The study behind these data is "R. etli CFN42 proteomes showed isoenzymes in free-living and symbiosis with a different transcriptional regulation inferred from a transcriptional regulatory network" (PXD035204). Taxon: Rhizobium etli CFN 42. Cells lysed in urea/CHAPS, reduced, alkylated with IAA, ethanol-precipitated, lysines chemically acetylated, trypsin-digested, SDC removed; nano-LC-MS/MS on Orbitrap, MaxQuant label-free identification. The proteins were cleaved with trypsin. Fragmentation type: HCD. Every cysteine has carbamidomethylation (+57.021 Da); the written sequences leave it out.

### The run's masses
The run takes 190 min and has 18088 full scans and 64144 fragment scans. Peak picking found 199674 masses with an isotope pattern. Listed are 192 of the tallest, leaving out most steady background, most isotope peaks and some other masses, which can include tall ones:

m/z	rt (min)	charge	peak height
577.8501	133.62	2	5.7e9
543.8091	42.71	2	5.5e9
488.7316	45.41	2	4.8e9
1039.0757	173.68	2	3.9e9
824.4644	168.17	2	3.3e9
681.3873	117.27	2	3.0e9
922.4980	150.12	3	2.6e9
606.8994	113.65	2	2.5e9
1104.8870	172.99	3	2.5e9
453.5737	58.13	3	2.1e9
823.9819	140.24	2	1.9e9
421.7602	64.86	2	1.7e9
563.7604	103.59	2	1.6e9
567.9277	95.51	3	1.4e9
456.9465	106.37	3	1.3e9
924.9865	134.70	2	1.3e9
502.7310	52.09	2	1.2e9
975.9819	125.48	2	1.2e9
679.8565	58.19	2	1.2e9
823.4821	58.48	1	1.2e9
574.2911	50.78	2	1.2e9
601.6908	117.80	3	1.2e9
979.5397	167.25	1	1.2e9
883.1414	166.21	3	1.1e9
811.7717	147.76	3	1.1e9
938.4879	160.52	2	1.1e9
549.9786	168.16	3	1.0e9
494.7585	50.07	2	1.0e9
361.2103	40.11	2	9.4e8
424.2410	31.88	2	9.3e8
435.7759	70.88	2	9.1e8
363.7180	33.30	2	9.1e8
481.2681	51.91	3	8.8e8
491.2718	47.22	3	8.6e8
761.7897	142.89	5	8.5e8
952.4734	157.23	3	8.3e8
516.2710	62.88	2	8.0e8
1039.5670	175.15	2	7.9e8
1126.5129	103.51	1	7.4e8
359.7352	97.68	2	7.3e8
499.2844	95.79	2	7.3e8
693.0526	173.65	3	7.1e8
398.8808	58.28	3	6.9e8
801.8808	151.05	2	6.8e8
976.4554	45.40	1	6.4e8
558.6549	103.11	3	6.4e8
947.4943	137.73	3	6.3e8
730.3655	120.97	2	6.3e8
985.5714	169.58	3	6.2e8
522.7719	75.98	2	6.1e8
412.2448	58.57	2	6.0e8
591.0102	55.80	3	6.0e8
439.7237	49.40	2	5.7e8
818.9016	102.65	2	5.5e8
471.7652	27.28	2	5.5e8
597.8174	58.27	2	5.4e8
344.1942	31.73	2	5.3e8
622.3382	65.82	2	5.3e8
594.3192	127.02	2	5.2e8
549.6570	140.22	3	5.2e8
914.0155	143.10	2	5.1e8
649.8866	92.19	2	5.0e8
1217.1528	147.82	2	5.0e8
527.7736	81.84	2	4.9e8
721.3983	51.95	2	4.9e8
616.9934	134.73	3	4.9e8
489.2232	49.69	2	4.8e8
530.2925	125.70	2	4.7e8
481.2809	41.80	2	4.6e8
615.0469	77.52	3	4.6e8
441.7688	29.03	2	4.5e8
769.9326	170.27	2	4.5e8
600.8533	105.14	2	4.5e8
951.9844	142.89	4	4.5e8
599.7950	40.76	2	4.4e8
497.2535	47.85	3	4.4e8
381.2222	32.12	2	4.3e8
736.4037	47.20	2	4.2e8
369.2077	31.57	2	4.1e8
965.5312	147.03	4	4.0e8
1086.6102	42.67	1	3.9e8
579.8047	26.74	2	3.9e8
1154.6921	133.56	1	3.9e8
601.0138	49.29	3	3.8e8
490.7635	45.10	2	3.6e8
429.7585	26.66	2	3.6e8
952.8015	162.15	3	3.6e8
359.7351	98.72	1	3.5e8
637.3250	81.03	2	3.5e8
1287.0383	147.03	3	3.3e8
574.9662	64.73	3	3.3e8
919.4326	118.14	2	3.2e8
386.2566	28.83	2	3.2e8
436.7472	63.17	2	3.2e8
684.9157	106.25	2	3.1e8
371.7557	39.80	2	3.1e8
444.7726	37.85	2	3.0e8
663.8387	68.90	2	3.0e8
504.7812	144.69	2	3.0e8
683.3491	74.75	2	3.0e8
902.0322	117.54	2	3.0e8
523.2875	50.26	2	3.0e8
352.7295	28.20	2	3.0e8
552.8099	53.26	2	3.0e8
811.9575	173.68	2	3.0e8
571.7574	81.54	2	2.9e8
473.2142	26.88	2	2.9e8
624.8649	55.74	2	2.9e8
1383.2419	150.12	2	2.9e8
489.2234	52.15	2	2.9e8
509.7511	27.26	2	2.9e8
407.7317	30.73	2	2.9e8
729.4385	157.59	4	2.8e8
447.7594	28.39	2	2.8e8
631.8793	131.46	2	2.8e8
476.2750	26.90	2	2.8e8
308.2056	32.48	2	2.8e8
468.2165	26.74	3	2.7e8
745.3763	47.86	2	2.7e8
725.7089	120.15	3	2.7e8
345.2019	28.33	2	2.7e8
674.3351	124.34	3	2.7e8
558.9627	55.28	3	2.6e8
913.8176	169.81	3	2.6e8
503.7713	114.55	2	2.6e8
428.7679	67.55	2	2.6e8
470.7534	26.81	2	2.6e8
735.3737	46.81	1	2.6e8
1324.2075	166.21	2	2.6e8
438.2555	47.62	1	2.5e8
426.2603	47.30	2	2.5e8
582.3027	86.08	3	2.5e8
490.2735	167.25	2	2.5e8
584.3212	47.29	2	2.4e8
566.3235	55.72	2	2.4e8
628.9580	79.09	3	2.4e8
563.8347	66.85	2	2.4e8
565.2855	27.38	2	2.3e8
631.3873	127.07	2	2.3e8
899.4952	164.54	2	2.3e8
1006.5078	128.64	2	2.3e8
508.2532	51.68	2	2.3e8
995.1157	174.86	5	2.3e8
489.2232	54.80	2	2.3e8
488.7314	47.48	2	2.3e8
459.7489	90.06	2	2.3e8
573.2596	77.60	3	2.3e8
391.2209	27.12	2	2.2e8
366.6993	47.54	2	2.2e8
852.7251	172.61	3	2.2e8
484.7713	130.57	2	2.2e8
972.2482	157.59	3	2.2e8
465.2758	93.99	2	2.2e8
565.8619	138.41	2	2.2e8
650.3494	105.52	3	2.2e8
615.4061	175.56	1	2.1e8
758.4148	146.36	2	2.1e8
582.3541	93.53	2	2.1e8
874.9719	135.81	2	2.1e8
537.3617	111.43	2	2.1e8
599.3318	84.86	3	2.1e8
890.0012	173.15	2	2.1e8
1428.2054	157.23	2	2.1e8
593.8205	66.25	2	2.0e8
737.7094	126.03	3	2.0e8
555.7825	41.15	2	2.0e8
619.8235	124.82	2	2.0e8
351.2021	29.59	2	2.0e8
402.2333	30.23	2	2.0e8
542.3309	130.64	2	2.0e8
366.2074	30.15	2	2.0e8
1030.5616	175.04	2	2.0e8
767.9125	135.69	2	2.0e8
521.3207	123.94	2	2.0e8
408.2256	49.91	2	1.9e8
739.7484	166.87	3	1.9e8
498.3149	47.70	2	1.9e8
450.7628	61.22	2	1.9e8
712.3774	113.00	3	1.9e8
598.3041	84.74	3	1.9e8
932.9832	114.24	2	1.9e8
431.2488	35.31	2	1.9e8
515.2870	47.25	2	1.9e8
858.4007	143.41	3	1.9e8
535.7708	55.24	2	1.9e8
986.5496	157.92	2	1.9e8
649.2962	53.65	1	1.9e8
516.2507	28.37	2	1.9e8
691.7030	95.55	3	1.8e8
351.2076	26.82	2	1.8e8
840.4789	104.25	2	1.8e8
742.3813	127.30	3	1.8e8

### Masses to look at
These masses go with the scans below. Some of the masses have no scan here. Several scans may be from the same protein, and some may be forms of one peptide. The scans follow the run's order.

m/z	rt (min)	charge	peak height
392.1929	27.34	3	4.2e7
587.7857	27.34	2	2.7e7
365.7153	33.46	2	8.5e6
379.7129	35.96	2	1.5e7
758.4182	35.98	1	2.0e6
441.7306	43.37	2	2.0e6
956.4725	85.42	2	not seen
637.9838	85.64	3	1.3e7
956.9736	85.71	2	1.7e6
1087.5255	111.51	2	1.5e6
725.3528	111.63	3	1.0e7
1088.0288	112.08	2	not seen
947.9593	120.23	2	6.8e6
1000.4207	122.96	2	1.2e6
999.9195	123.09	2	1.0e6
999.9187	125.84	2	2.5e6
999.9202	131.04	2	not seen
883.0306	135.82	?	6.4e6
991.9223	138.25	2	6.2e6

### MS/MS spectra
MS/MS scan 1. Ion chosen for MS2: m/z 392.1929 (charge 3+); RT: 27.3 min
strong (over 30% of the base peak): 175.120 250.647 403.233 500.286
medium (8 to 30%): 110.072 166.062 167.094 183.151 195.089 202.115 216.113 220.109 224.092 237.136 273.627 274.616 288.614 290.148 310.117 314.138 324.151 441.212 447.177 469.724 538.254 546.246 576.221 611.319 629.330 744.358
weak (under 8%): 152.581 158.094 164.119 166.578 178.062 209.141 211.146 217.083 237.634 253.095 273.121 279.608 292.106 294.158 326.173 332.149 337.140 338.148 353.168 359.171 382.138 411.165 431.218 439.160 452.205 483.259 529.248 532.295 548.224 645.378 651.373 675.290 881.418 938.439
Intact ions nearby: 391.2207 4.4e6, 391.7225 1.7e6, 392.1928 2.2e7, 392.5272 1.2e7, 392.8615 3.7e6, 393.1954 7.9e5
Marked peaks: 175.120 [y_1 +R]; 290.148 [y_2 +D]; 403.233 [y_3 +I]; 500.286 [y_4 +P]; 250.647 [y_4++]; 629.330 [y_5 +E]; 744.358 [y_6 +D]; 881.418 [y_7 +H]; 441.212 [y_7++]; 938.439 [y_8 +G]; 469.724 [y_8++]; 538.254 [y_9++ +H]; 359.171 [y_9+++]; 237.136 [b_2 +VH]; 294.158 [b_3 +G]; 431.218 [b_4 +H]; 216.113 [b_4++]; 546.246 [b_5 +D]; 273.627 [b_5++]; 675.290 [b_6 +E]; 338.148 [b_6++]; 158.094 [y_1-NH3]; 273.121 [y_2-NH3]; 483.259 [y_4-NH3]; 611.319 [y_5-H2O]; 529.248 [y_9-H2O++]; 209.141 [a_2]; 167.094 [int. HG-CO]; 183.151 [int. PI-CO]; 195.089 [int. HG]; 211.146 [int. PI]; 253.095 [int. HD]; 310.117 [int. GHD]; 326.173 [int. PID]; 332.149 [int. HGH]; 382.138 [int. HDE]; 439.160 [int. GHDE]; 447.177 [int. HGHD]; 110.072 [imm. H]
Rank 1: VHGHDEPIDR [0.99]
Protein: Probable 4-hydroxyphenylpyruvate dioxygenase protein (RHE_CH01745, Q2K9E6)

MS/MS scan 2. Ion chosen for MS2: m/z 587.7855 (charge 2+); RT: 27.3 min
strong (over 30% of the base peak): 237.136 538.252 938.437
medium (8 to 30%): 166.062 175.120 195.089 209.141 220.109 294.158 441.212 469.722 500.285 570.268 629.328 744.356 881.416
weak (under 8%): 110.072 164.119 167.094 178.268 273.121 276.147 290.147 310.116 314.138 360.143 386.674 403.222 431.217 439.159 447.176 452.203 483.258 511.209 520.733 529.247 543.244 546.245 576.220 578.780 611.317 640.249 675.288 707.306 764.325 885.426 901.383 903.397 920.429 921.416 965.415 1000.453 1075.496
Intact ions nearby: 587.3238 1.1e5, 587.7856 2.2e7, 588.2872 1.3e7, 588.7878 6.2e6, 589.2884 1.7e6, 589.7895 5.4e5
The same neutral mass as scan 1, at another charge and at about the same time. The peaks in common include that scan's y_4, y_5, y_6, y_7, y_7++, y_8, y_8++ and y_9++.
Marked peaks: 175.120 [y_1 +R]; 290.147 [y_2 +D]; 500.285 [y_4 +PI]; 629.328 [y_5 +E]; 744.356 [y_6 +D]; 881.416 [y_7 +H]; 441.212 [y_7++]; 938.437 [y_8 +G]; 469.722 [y_8++]; 1075.496 [y_9 +H]; 538.252 [y_9++]; 237.136 [b_2 +VH]; 294.158 [b_3 +G]; 431.217 [b_4 +H]; 546.245 [b_5 +D]; 675.288 [b_6 +E]; 386.674 [b_7++ +P]; 885.426 [b_8 +I]; 1000.453 [b_9 +D]; 273.121 [y_2-NH3]; 483.258 [y_4-NH3]; 611.317 [y_5-H2O]; 920.429 [y_8-H2O]; 921.416 [y_8-NH3]; 529.247 [y_9-H2O++]; 276.147 [b_3-H2O]; 209.141 [a_2]; 403.222 [a_4]; 578.780 [parent-H2O++]; 167.094 [int. HG-CO]; 195.089 [int. HG]; 310.116 [int. GHD]; 439.159 [int. GHDE]; 447.176 [int. HGHD]; 110.072 [imm. H]
Rank 1: VHGHDEPIDR [0.99]
Protein: Probable 4-hydroxyphenylpyruvate dioxygenase protein (RHE_CH01745, Q2K9E6)

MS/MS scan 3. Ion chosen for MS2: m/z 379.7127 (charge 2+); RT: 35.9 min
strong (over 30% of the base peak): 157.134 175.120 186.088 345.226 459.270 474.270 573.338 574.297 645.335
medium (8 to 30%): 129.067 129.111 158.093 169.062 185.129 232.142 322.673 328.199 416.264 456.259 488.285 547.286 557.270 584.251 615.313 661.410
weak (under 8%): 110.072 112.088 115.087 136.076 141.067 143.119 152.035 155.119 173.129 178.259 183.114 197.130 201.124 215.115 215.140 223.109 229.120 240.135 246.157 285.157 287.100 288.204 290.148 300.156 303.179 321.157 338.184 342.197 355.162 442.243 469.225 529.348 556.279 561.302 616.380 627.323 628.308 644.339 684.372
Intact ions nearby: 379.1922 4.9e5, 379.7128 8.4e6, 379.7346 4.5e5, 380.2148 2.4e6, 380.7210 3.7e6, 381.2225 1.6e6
Marked peaks: 175.120 [y_1 +R]; 288.204 [y_2 +L]; 345.226 [y_3 +G]; 459.270 [y_4 +N]; 574.297 [y_5 +D]; 645.335 [y_6 +A]; 185.129 [b_2 +LA]; 300.156 [b_3 +D]; 158.093 [y_1-NH3]; 328.199 [y_3-NH3]; 442.243 [y_4-NH3]; 557.270 [y_5-NH3]; 627.323 [y_6-H2O]; 628.308 [y_6-NH3]; 157.134 [a_2]; 285.157 [int. NGL]; 287.100 [int. DNG]; 112.088 [imm. R-NH3]
Rank 1: LADNGLR [0.99]
Protein: Probable 4-hydroxyphenylpyruvate dioxygenase protein (RHE_CH01745, Q2K9E6)

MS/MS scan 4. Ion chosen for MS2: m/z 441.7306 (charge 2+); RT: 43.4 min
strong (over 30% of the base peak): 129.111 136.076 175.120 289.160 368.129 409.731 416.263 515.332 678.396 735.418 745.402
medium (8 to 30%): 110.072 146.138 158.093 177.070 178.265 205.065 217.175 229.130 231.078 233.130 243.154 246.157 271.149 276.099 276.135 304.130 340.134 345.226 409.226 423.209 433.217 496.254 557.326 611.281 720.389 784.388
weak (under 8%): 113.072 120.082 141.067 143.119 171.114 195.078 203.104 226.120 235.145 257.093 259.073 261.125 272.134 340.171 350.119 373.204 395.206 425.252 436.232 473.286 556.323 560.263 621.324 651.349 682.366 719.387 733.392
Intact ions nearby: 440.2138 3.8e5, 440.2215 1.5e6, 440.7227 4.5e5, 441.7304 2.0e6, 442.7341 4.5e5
Marked peaks: 175.120 [y_1 +R]; 246.157 [y_2 +A]; 345.226 [y_3 +V]; 416.263 [y_4 +A]; 515.332 [y_5 +V]; 678.396 [y_6 +Y]; 735.418 [y_7 +G]; 205.065 [b_2 +M(+15.99)G]; 368.129 [b_3 +Y]; 158.093 [y_1-NH3]; 229.130 [y_2-NH3]; 141.067 [b_2-CH4SO]; 304.130 [b_3-CH4SO]; 350.119 [b_3-H2O]; 177.070 [a_2]; 340.134 [a_3]; 409.731 [parent-CH4SO++]; 433.217 [parent-NH3++]; 143.119 [int. VA-CO]; 171.114 [int. VA]; 136.076 [imm. Y]
Rank 1: M(+15.99)GYVAVAR [0.99]
Protein: Probable 4-hydroxyphenylpyruvate dioxygenase protein (RHE_CH01745, Q2K9E6)

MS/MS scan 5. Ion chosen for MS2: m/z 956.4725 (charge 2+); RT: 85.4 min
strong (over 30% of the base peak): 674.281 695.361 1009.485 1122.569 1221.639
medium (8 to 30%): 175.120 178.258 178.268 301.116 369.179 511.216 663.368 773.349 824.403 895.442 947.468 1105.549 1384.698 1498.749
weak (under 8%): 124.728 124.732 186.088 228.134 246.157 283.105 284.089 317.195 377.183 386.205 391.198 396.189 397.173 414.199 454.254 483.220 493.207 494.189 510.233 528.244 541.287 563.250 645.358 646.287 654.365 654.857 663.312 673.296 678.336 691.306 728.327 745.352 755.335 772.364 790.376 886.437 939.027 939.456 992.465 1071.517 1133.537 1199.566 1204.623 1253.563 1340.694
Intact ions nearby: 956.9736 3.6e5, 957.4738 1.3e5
Marked peaks: 175.120 [y_1 +R]; 246.157 [y_2 +A]; 317.195 [y_3 +A]; 454.254 [y_4 +H]; 541.287 [y_5 +S]; 695.361 [y_7 +PG]; 824.403 [y_8 +E]; 895.442 [y_9 +A]; 1009.485 [y_10 +N]; 1122.569 [y_11 +L]; 1221.639 [y_12 +V]; 1384.698 [y_13 +Y]; 1498.749 [y_14 +N]; 186.088 [b_2 +QG]; 301.116 [b_3 +D]; 414.199 [b_4 +I]; 528.244 [b_5 +N]; 691.306 [b_6 +Y]; 790.376 [b_7 +V]; 678.336 [y_7-NH3]; 992.465 [y_10-NH3]; 1105.549 [y_11-NH3]; 283.105 [b_3-H2O]; 284.089 [b_3-NH3]; 396.189 [b_4-H2O]; 397.173 [b_4-NH3]; 510.233 [b_5-H2O]; 511.216 [b_5-NH3]; 673.296 [b_6-H2O]; 674.281 [b_6-NH3]; 772.364 [b_7-H2O]; 773.349 [b_7-NH3]; 886.437 [b_8-NH3]; 1071.517 [b_10-NH3]; 1199.566 [b_11-H2O]; 386.205 [a_4]; 663.312 [a_6]; 947.468 [parent-H2O++]; 228.134 [int. IN]; 377.183 [int. NYV]; 391.198 [int. INY]
Rank 1: QGDINYVLNAEPGSHAAR [0.99]
Protein: Probable 4-hydroxyphenylpyruvate dioxygenase protein (RHE_CH01745, Q2K9E6)

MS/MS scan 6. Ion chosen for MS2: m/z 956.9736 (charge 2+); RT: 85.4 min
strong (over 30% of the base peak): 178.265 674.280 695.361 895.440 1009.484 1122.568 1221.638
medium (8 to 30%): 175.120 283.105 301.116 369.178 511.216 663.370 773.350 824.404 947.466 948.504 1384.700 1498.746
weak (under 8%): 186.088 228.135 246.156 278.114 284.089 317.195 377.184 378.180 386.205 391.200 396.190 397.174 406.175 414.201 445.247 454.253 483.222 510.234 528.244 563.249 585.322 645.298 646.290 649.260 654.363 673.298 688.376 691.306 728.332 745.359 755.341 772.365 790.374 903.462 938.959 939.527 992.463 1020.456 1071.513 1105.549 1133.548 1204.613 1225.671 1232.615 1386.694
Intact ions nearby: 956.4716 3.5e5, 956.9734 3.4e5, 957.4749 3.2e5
Marked peaks: 175.120 [y_1 +R]; 246.156 [y_2 +A]; 317.195 [y_3 +A]; 454.253 [y_4 +H]; 695.361 [y_7 +PGS]; 824.404 [y_8 +E]; 895.440 [y_9 +A]; 1009.484 [y_10 +N]; 1122.568 [y_11 +L]; 1221.638 [y_12 +V]; 1384.700 [y_13 +Y]; 1498.746 [y_14 +N]; 186.088 [b_2 +QG]; 301.116 [b_3 +D]; 414.201 [b_4 +I]; 528.244 [b_5 +N]; 691.306 [b_6 +Y]; 790.374 [b_7 +V]; 903.462 [b_8 +L]; 992.463 [y_10-NH3]; 1105.549 [y_11-NH3]; 1204.613 [y_12-NH3]; 283.105 [b_3-H2O]; 284.089 [b_3-NH3]; 396.190 [b_4-H2O]; 397.174 [b_4-NH3]; 510.234 [b_5-H2O]; 511.216 [b_5-NH3]; 673.298 [b_6-H2O]; 674.280 [b_6-NH3]; 772.365 [b_7-H2O]; 773.350 [b_7-NH3]; 1071.513 [b_10-NH3]; 386.205 [a_4]; 947.466 [parent-H2O++]; 228.135 [int. IN]; 278.114 [int. NY]; 377.184 [int. NYV]; 391.200 [int. INY]
Rank 1: QGDINYVLNAEPGSHAAR as its M+1 isotope [0.99]
Protein: Probable 4-hydroxyphenylpyruvate dioxygenase protein (RHE_CH01745, Q2K9E6)

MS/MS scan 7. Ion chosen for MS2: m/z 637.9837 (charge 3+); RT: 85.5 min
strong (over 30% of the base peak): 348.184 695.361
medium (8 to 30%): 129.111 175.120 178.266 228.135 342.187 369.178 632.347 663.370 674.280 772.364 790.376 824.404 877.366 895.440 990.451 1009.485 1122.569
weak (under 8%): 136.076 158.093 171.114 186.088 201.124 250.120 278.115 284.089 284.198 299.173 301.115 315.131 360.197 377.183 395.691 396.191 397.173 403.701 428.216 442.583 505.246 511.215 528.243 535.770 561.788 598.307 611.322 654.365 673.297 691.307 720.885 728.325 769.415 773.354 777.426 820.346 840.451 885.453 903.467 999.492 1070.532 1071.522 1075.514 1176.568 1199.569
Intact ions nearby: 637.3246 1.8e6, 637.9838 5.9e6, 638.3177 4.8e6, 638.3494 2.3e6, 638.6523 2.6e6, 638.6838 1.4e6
The same neutral mass as scan 5, in a different charge state and at about the same time. The peaks in common include scan 5's b_6, b_7, y_1, y_7, y_8, y_9, y_10 and y_11.
Marked peaks: 175.120 [y_1 +R]; 598.307 [y_6]; 695.361 [y_7 +P]; 348.184 [y_7++]; 824.404 [y_8 +E]; 895.440 [y_9 +A]; 1009.485 [y_10 +N]; 505.246 [y_10++]; 1122.569 [y_11 +L]; 561.788 [y_11++]; 611.322 [y_12++ +V]; 186.088 [b_2 +QG]; 301.115 [b_3 +D]; 528.243 [b_5 +IN]; 691.307 [b_6 +Y]; 790.376 [b_7 +V]; 903.467 [b_8 +L]; 403.701 [y_8-H2O++]; 284.089 [b_3-NH3]; 396.191 [b_4-H2O]; 397.173 [b_4-NH3]; 511.215 [b_5-NH3]; 673.297 [b_6-H2O]; 674.280 [b_6-NH3]; 772.364 [b_7-H2O]; 773.354 [b_7-NH3]; 885.453 [b_8-H2O]; 999.492 [b_9-H2O]; 1070.532 [b_10-H2O]; 1071.522 [b_10-NH3]; 1199.569 [b_11-H2O]; 158.093 [a_2]; 228.135 [int. IN]; 250.120 [int. NY-CO]; 278.115 [int. NY]; 299.173 [int. LNA]; 315.131 [int. NAE]; 377.183 [int. NYV]; 428.216 [int. LNAE]; 136.076 [imm. Y]
Rank 1: QGDINYVLNAEPGSHAAR [0.99]
Protein: Probable 4-hydroxyphenylpyruvate dioxygenase protein (RHE_CH01745, Q2K9E6)

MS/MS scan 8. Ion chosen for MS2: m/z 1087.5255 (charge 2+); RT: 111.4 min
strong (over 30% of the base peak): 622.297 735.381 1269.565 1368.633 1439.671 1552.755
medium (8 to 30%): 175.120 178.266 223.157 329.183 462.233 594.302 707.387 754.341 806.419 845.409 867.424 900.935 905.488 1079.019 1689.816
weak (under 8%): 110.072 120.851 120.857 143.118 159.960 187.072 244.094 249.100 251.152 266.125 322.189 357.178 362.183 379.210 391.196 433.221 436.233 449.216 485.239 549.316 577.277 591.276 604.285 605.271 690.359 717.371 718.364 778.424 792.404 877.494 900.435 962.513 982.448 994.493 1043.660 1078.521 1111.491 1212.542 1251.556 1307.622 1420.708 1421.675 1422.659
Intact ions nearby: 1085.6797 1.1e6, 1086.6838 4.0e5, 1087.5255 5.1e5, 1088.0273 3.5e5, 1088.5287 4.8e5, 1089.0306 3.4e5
Marked peaks: 175.120 [y_1 +R]; 391.196 [y_3 +TD]; 462.233 [y_4 +A]; 591.276 [y_5 +E]; 754.341 [y_6 +Y]; 867.424 [y_7 +I]; 982.448 [y_8 +D]; 1111.491 [y_9 +E]; 1212.542 [y_10 +T]; 1269.565 [y_11 +G]; 1368.633 [y_12 +V]; 1439.671 [y_13 +A]; 1552.755 [y_14 +I]; 1689.816 [y_15 +H]; 845.409 [y_15++]; 994.493 [y_18++ +GIQ]; 187.072 [b_2 +GE]; 244.094 [b_3 +G]; 357.178 [b_4 +I]; 485.239 [b_5 +Q]; 622.297 [b_6 +H]; 735.381 [b_7 +I]; 806.419 [b_8 +A]; 905.488 [b_9 +V]; 962.513 [b_10 +G]; 1307.622 [b_13 +TED]; 1420.708 [b_14 +I]; 1251.556 [y_11-H2O]; 900.435 [y_16-H2O++]; 900.935 [y_16-NH3++]; 604.285 [b_6-H2O]; 605.271 [b_6-NH3]; 717.371 [b_7-H2O]; 329.183 [a_4]; 594.302 [a_6]; 707.387 [a_7]; 778.424 [a_8]; 877.494 [a_9]; 1078.521 [parent-H2O++]; 1079.019 [parent-NH3++]; 223.157 [int. HI-CO]; 251.152 [int. HI]; 266.125 [int. QH]; 322.189 [int. HIA]; 379.210 [int. IQH]; 436.233 [int. GIQH]; 110.072 [imm. H]
Rank 1: GEGIQHIAVGTEDIYEATDR [0.99]
Protein: Probable 4-hydroxyphenylpyruvate dioxygenase protein (RHE_CH01745, Q2K9E6)

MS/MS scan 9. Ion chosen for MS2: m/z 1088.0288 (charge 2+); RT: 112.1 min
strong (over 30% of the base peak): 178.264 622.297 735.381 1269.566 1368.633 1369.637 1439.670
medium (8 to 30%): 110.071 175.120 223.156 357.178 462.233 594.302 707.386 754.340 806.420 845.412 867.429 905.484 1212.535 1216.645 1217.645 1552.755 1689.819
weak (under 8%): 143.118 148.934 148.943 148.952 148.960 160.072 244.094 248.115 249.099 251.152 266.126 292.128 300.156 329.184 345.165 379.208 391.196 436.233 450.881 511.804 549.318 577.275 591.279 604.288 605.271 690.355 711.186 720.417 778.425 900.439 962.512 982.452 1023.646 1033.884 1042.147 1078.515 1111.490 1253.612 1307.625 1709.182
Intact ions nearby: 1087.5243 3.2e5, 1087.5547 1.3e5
Marked peaks: 175.120 [y_1 +R]; 391.196 [y_3 +TD]; 462.233 [y_4 +A]; 591.279 [y_5 +E]; 754.340 [y_6 +Y]; 867.429 [y_7 +I]; 982.452 [y_8 +D]; 1111.490 [y_9 +E]; 1212.535 [y_10 +T]; 1269.566 [y_11 +G]; 1368.633 [y_12 +V]; 1439.670 [y_13 +A]; 1552.755 [y_14 +I]; 1689.819 [y_15 +H]; 845.412 [y_15++]; 244.094 [b_3 +GEG]; 357.178 [b_4 +I]; 622.297 [b_6 +QH]; 735.381 [b_7 +I]; 806.420 [b_8 +A]; 905.484 [b_9 +V]; 962.512 [b_10 +G]; 1307.625 [b_13 +TED]; 900.439 [y_16-H2O++]; 604.288 [b_6-H2O]; 605.271 [b_6-NH3]; 329.184 [a_4]; 594.302 [a_6]; 707.386 [a_7]; 778.425 [a_8]; 1078.515 [parent-H2O++]; 223.156 [int. HI-CO]; 251.152 [int. HI]; 266.126 [int. QH]; 300.156 [int. EGI]; 379.208 [int. IQH]; 436.233 [int. GIQH]; 110.071 [imm. H]; 1369.637 [y_12 isotope]
Rank 1: GEGIQHIAVGTEDIYEATDR as its M+1 isotope [0.99]
Protein: Probable 4-hydroxyphenylpyruvate dioxygenase protein (RHE_CH01745, Q2K9E6)

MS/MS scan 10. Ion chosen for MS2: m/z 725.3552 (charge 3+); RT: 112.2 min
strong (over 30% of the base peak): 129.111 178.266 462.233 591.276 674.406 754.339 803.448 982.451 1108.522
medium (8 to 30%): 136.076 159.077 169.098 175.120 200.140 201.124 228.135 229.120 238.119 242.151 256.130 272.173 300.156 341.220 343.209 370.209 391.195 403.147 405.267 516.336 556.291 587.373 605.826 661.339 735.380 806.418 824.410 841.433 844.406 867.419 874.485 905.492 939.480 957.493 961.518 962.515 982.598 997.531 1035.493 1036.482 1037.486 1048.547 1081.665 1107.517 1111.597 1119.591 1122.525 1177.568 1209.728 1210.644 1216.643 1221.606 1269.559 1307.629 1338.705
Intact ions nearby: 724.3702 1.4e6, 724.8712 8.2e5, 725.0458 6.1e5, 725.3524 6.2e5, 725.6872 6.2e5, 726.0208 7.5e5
Same neutral mass as scan 8, at another charge. The peaks in common include that scan's y_1, y_3, y_4, y_5, y_6, y_7, y_8 and y_11.
Marked peaks: 175.120 [y_1 +R]; 391.195 [y_3 +TD]; 462.233 [y_4 +A]; 591.276 [y_5 +E]; 754.339 [y_6 +Y]; 867.419 [y_7 +I]; 982.451 [y_8 +D]; 1269.559 [y_11 +GTE]; 735.380 [b_7]; 806.418 [b_8 +A]; 905.492 [b_9 +V]; 962.515 [b_10 +G]; 1307.629 [b_13 +TED]; 159.077 [a_2]; 228.135 [int. AVG]; 300.156 [int. EGI]; 341.220 [int. IAVG]; 403.147 [int. GTED]; 136.076 [imm. Y]
Rank 1: GEGIQHIAVGTEDIYEATDR [0.99]
Protein: Probable 4-hydroxyphenylpyruvate dioxygenase protein (RHE_CH01745, Q2K9E6)

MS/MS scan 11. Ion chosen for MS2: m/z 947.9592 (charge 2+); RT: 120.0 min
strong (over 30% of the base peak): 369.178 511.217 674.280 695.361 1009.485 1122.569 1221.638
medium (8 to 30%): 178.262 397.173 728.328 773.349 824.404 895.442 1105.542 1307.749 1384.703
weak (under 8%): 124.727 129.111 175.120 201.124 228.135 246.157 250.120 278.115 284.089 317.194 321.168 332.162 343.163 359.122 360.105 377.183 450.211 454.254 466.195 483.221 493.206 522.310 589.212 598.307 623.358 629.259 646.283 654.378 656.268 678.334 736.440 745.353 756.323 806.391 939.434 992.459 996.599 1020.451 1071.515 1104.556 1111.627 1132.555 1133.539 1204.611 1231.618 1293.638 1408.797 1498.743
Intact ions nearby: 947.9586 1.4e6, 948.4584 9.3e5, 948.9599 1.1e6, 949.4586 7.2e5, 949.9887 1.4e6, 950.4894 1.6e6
Relative to scan 7, the neutral mass is about 17.03 Da lighter. Recurring here: that scan's y_1, y_6, y_7, y_8, y_9, y_10 and y_11. Moved by the same mass: that scan's b_3 to 284.089, b_5 to 511.217, b_6 to 674.280, b_7 to 773.349.
Marked peaks: 175.120 [y_1 +R]; 246.157 [y_2 +A]; 317.194 [y_3 +A]; 454.254 [y_4 +H]; 598.307 [y_6 +GS]; 695.361 [y_7 +P]; 824.404 [y_8 +E]; 895.442 [y_9 +A]; 1009.485 [y_10 +N]; 1122.569 [y_11 +L]; 1221.638 [y_12 +V]; 1384.703 [y_13 +Y]; 1498.743 [y_14 +N]; 284.089 [b_3 +(-17.03)-QGD]; 397.173 [b_4 +I]; 511.217 [b_5 +N]; 674.280 [b_6 +Y]; 773.349 [b_7 +V]; 1071.515 [b_10 +LNA]; 678.334 [y_7-NH3]; 806.391 [y_8-H2O]; 992.459 [y_10-NH3]; 1104.556 [y_11-H2O]; 1105.542 [y_11-NH3]; 1204.611 [y_12-NH3]; 493.206 [b_5-H2O]; 656.268 [b_6-H2O]; 756.323 [b_7-NH3]; 369.178 [a_4]; 483.221 [a_5]; 646.283 [a_6]; 745.353 [a_7]; 228.135 [int. IN]; 250.120 [int. NY-CO]; 278.115 [int. NY]; 343.163 [int. DIN]; 377.183 [int. NYV]; 450.211 [int. PGSHA]
Rank 1: (-17.03)-QGDINYVLNAEPGSHAAR [0.99]
Protein: Probable 4-hydroxyphenylpyruvate dioxygenase protein (RHE_CH01745, Q2K9E6)

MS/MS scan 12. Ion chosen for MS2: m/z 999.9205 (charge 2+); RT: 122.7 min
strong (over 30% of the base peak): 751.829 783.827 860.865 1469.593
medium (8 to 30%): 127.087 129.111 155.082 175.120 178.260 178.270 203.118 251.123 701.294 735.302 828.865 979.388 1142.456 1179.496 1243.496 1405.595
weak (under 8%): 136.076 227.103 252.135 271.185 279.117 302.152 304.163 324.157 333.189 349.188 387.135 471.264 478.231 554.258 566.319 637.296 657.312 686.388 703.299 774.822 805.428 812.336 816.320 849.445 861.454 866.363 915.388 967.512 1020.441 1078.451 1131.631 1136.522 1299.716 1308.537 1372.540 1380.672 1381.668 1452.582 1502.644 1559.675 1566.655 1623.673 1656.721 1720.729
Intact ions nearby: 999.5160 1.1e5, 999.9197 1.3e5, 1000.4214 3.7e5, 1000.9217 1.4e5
Marked peaks: 175.120 [y_1 +R]; 304.163 [y_2 +E]; 554.258 [y_4 +SY]; 701.294 [y_5 +M(+15.99)]; 816.320 [y_6 +D]; 979.388 [y_7 +Y]; 1142.456 [y_8 +Y]; 1243.496 [y_9 +T]; 1372.540 [y_10 +E]; 1469.593 [y_11 +P]; 735.302 [y_11++]; 1566.655 [y_12 +P]; 783.827 [y_12++]; 1623.673 [y_13 +G]; 812.336 [y_13++]; 1720.729 [y_14 +P]; 860.865 [y_14++]; 279.117 [b_2 +FM]; 1020.441 [b_9]; 637.296 [y_5-CH4SO]; 915.388 [y_7-CH4SO]; 1078.451 [y_8-CH4SO]; 1179.496 [y_9-CH4SO]; 1308.537 [y_10-CH4SO]; 1405.595 [y_11-CH4SO]; 1452.582 [y_11-NH3]; 703.299 [y_11-CH4SO++]; 1502.644 [y_12-CH4SO]; 751.829 [y_12-CH4SO++]; 774.822 [y_12-H2O++]; 1559.675 [y_13-CH4SO]; 1656.721 [y_14-CH4SO]; 828.865 [y_14-CH4SO++]; 251.123 [a_2]; 127.087 [int. PG-CO]; 155.082 [int. PG]; 227.103 [int. PE]; 252.135 [int. PGP]; 324.157 [int. PPE]; 349.188 [int. PGPP]; 478.231 [int. PGPPE]; 136.076 [imm. Y]
Rank 1: FMPGPPETYYDM(+15.99)SYER [0.99]
Protein: Probable 4-hydroxyphenylpyruvate dioxygenase protein (RHE_CH01745, Q2K9E6)

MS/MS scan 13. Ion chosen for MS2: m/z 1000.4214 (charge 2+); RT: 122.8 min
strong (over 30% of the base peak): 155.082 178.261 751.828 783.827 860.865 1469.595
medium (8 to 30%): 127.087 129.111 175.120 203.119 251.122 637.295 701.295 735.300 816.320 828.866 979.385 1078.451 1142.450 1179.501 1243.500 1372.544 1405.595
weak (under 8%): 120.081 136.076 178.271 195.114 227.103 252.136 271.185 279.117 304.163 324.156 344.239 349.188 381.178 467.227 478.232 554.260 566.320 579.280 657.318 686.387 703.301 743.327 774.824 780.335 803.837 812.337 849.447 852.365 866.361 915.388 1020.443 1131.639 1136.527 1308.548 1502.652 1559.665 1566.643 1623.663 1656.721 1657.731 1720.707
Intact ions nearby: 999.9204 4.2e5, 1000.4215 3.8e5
Marked peaks: 175.120 [y_1 +R]; 304.163 [y_2 +E]; 467.227 [y_3 +Y]; 554.260 [y_4 +S]; 701.295 [y_5 +M(+15.99)]; 816.320 [y_6 +D]; 979.385 [y_7 +Y]; 1142.450 [y_8 +Y]; 1243.500 [y_9 +T]; 1372.544 [y_10 +E]; 1469.595 [y_11 +P]; 735.300 [y_11++]; 1566.643 [y_12 +P]; 783.827 [y_12++]; 1623.663 [y_13 +G]; 812.337 [y_13++]; 1720.707 [y_14 +P]; 860.865 [y_14++]; 279.117 [b_2 +FM]; 637.295 [y_5-CH4SO]; 915.388 [y_7-CH4SO]; 1078.451 [y_8-CH4SO]; 1179.501 [y_9-CH4SO]; 1308.548 [y_10-CH4SO]; 1405.595 [y_11-CH4SO]; 703.301 [y_11-CH4SO++]; 1502.652 [y_12-CH4SO]; 751.828 [y_12-CH4SO++]; 774.824 [y_12-H2O++]; 1559.665 [y_13-CH4SO]; 780.335 [y_13-CH4SO++]; 1656.721 [y_14-CH4SO]; 828.866 [y_14-CH4SO++]; 251.122 [a_2]; 127.087 [int. PG-CO]; 155.082 [int. PG]; 195.114 [int. PP]; 227.103 [int. PE]; 252.136 [int. PGP]; 324.156 [int. PPE]; 349.188 [int. PGPP]; 381.178 [int. GPPE]; 478.232 [int. PGPPE]; 579.280 [int. PGPPET]; 120.081 [imm. F]; 136.076 [imm. Y]; 1657.731 [y_14-CH4SO isotope]
Rank 1: FMPGPPETYYDM(+15.99)SYER as its M+1 isotope [0.99]
Protein: Probable 4-hydroxyphenylpyruvate dioxygenase protein (RHE_CH01745, Q2K9E6)

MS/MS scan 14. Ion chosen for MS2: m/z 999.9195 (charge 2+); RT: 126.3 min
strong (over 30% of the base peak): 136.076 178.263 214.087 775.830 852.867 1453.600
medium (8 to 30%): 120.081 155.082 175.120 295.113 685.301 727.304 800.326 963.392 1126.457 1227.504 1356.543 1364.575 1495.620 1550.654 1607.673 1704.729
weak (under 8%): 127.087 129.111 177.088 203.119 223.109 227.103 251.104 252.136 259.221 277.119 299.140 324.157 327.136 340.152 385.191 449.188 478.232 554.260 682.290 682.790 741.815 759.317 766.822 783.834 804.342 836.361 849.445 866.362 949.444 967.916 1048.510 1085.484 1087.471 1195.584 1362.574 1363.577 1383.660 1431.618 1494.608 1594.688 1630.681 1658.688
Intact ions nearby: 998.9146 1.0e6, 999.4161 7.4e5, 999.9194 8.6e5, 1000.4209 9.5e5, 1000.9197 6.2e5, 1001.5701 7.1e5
Marked peaks: 175.120 [y_1 +R]; 554.260 [y_4 +SYE]; 685.301 [y_5 +M]; 800.326 [y_6 +D]; 963.392 [y_7 +Y]; 1126.457 [y_8 +Y]; 1227.504 [y_9 +T]; 1356.543 [y_10 +E]; 1453.600 [y_11 +P]; 727.304 [y_11++]; 1550.654 [y_12 +P]; 775.830 [y_12++]; 1607.673 [y_13 +G]; 804.342 [y_13++]; 1704.729 [y_14 +P]; 852.867 [y_14++]; 295.113 [b_2 +FM(+15.99)]; 449.188 [b_4 +PG]; 766.822 [y_12-H2O++]; 385.191 [b_4-CH4SO]; 967.916 [parent-CH4SO++]; 127.087 [int. PG-CO]; 155.082 [int. PG]; 223.109 [int. SY-CO]; 227.103 [int. PE]; 251.104 [int. SY]; 252.136 [int. PGP]; 299.140 [int. YY-CO]; 324.157 [int. PPE]; 327.136 [int. YY]; 478.232 [int. PGPPE]; 120.081 [imm. F]; 136.076 [imm. Y]
Rank 1: FM(+15.99)PGPPETYYDMSYER [0.99]
Protein: Probable 4-hydroxyphenylpyruvate dioxygenase protein (RHE_CH01745, Q2K9E6)

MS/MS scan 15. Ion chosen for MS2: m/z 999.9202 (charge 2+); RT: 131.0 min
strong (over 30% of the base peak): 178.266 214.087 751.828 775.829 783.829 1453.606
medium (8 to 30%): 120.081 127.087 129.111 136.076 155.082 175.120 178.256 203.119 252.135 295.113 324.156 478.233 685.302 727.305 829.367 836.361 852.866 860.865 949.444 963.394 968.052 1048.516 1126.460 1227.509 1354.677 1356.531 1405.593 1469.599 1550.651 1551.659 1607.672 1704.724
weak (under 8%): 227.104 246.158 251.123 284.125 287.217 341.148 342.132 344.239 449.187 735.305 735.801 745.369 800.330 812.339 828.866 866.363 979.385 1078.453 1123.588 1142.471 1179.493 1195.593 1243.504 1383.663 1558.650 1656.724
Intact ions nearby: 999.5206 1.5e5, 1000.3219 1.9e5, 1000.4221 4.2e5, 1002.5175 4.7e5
Same precursor as scan 14, but 5 min later. Shared peaks include scan 14's y_10, y_11, y_11++, y_12, y_12++, y_13, y_14 and y_14++.
Marked peaks: 175.120 [y_1 +R]; 685.302 [y_5]; 800.330 [y_6 +D]; 963.394 [y_7 +Y]; 1126.460 [y_8 +Y]; 1227.509 [y_9 +T]; 1356.531 [y_10 +E]; 1453.606 [y_11 +P]; 727.305 [y_11++]; 1550.651 [y_12 +P]; 775.829 [y_12++]; 1607.672 [y_13 +G]; 1704.724 [y_14 +P]; 852.866 [y_14++]; 295.113 [b_2 +FM(+15.99)]; 449.187 [b_4 +PG]; 252.135 [int. PGP]; 324.156 [int. PPE]; 478.233 [int. PGPPE]; 120.081 [imm. F]; 136.076 [imm. Y]; 1551.659 [y_12 isotope]
Rank 1: FM(+15.99)PGPPETYYDMSYER [0.99]
Protein: Probable 4-hydroxyphenylpyruvate dioxygenase protein (RHE_CH01745, Q2K9E6)

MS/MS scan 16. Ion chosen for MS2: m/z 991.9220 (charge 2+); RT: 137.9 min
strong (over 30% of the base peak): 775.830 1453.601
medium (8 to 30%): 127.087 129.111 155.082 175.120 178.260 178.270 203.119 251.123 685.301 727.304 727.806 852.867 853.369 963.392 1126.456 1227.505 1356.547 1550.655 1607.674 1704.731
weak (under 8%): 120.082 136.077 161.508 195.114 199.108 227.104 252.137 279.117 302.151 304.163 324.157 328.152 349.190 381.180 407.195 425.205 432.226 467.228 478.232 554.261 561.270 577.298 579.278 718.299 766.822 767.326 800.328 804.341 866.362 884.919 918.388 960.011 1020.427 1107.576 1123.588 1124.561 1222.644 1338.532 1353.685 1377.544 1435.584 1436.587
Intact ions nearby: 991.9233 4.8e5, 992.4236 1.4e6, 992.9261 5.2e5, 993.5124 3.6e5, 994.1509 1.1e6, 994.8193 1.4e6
Compared with scan 14, the neutral mass is about 15.99 Da lighter. Recurring here: scan 14's y_11, y_11++, y_12, y_12++, y_13, y_13++, y_14 and y_14++. Moved by the same mass: that scan's b_2 to 279.117.
Marked peaks: 175.120 [y_1 +R]; 304.163 [y_2 +E]; 467.228 [y_3 +Y]; 554.261 [y_4 +S]; 685.301 [y_5 +M]; 800.328 [y_6 +D]; 963.392 [y_7 +Y]; 1126.456 [y_8 +Y]; 1227.505 [y_9 +T]; 1356.547 [y_10 +E]; 1453.601 [y_11 +P]; 727.304 [y_11++]; 1550.655 [y_12 +P]; 775.830 [y_12++]; 1607.674 [y_13 +G]; 804.341 [y_13++]; 1704.731 [y_14 +P]; 852.867 [y_14++]; 918.388 [y_15++ +M]; 279.117 [b_2 +FM]; 1338.532 [y_10-H2O]; 1435.584 [y_11-H2O]; 718.299 [y_11-H2O++]; 766.822 [y_12-H2O++]; 251.123 [a_2]; 127.087 [int. PG-CO]; 155.082 [int. PG]; 195.114 [int. PP]; 199.108 [int. PE-CO]; 227.104 [int. PE]; 252.137 [int. PGP]; 324.157 [int. PPE]; 328.152 [int. PET]; 349.190 [int. PGPP]; 381.180 [int. GPPE]; 425.205 [int. PPET]; 478.232 [int. PGPPE]; 579.278 [int. PGPPET]; 120.082 [imm. F]; 136.077 [imm. Y]; 727.806 [y_11++ isotope]; 767.326 [y_12-H2O++ isotope]; 853.369 [y_14++ isotope]; 1436.587 [y_11-H2O isotope]
Rank 1: FMPGPPETYYDMSYER [0.99]
Protein: Probable 4-hydroxyphenylpyruvate dioxygenase protein (RHE_CH01745, Q2K9E6)

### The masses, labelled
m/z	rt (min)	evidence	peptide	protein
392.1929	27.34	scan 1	VHGHDEPIDR	Probable 4-hydroxyphenylpyruvate dioxygenase protein (Q2K9E6)
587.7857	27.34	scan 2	VHGHDEPIDR	Probable 4-hydroxyphenylpyruvate dioxygenase protein (Q2K9E6)
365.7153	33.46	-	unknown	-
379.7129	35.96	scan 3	LADNGLR	Probable 4-hydroxyphenylpyruvate dioxygenase protein (Q2K9E6)
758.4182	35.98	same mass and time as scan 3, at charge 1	LADNGLR	Probable 4-hydroxyphenylpyruvate dioxygenase protein (Q2K9E6)
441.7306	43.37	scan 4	M(+15.99)GYVAVAR	Probable 4-hydroxyphenylpyruvate dioxygenase protein (Q2K9E6)
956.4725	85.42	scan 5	QGDINYVLNAEPGSHAAR	Probable 4-hydroxyphenylpyruvate dioxygenase protein (Q2K9E6)
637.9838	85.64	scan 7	QGDINYVLNAEPGSHAAR	Probable 4-hydroxyphenylpyruvate dioxygenase protein (Q2K9E6)
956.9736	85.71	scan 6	QGDINYVLNAEPGSHAAR as its M+1 isotope	Probable 4-hydroxyphenylpyruvate dioxygenase protein (Q2K9E6)
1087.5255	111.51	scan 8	GEGIQHIAVGTEDIYEATDR	Probable 4-hydroxyphenylpyruvate dioxygenase protein (Q2K9E6)
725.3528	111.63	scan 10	GEGIQHIAVGTEDIYEATDR	Probable 4-hydroxyphenylpyruvate dioxygenase protein (Q2K9E6)
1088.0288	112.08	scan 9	GEGIQHIAVGTEDIYEATDR as its M+1 isotope	Probable 4-hydroxyphenylpyruvate dioxygenase protein (Q2K9E6)
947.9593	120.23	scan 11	(-17.03)-QGDINYVLNAEPGSHAAR	Probable 4-hydroxyphenylpyruvate dioxygenase protein (Q2K9E6)
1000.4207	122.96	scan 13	FMPGPPETYYDM(+15.99)SYER as its M+1 isotope	Probable 4-hydroxyphenylpyruvate dioxygenase protein (Q2K9E6)
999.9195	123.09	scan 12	FMPGPPETYYDM(+15.99)SYER	Probable 4-hydroxyphenylpyruvate dioxygenase protein (Q2K9E6)
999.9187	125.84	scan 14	FM(+15.99)PGPPETYYDMSYER	Probable 4-hydroxyphenylpyruvate dioxygenase protein (Q2K9E6)
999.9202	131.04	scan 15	FM(+15.99)PGPPETYYDMSYER	Probable 4-hydroxyphenylpyruvate dioxygenase protein (Q2K9E6)
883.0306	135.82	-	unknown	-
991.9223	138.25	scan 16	FMPGPPETYYDMSYER	Probable 4-hydroxyphenylpyruvate dioxygenase protein (Q2K9E6)

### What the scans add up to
- Scans 1, 2, 3, 4, 5, 6, 7, 8, 9, 10, 11, 12, 13, 14, 15 and 16: 6 peptides of Probable 4-hydroxyphenylpyruvate dioxygenase protein (RHE_CH01745, Q2K9E6). These scans cover residues 44-51, 62-79 and 243-295 of its 369 residues.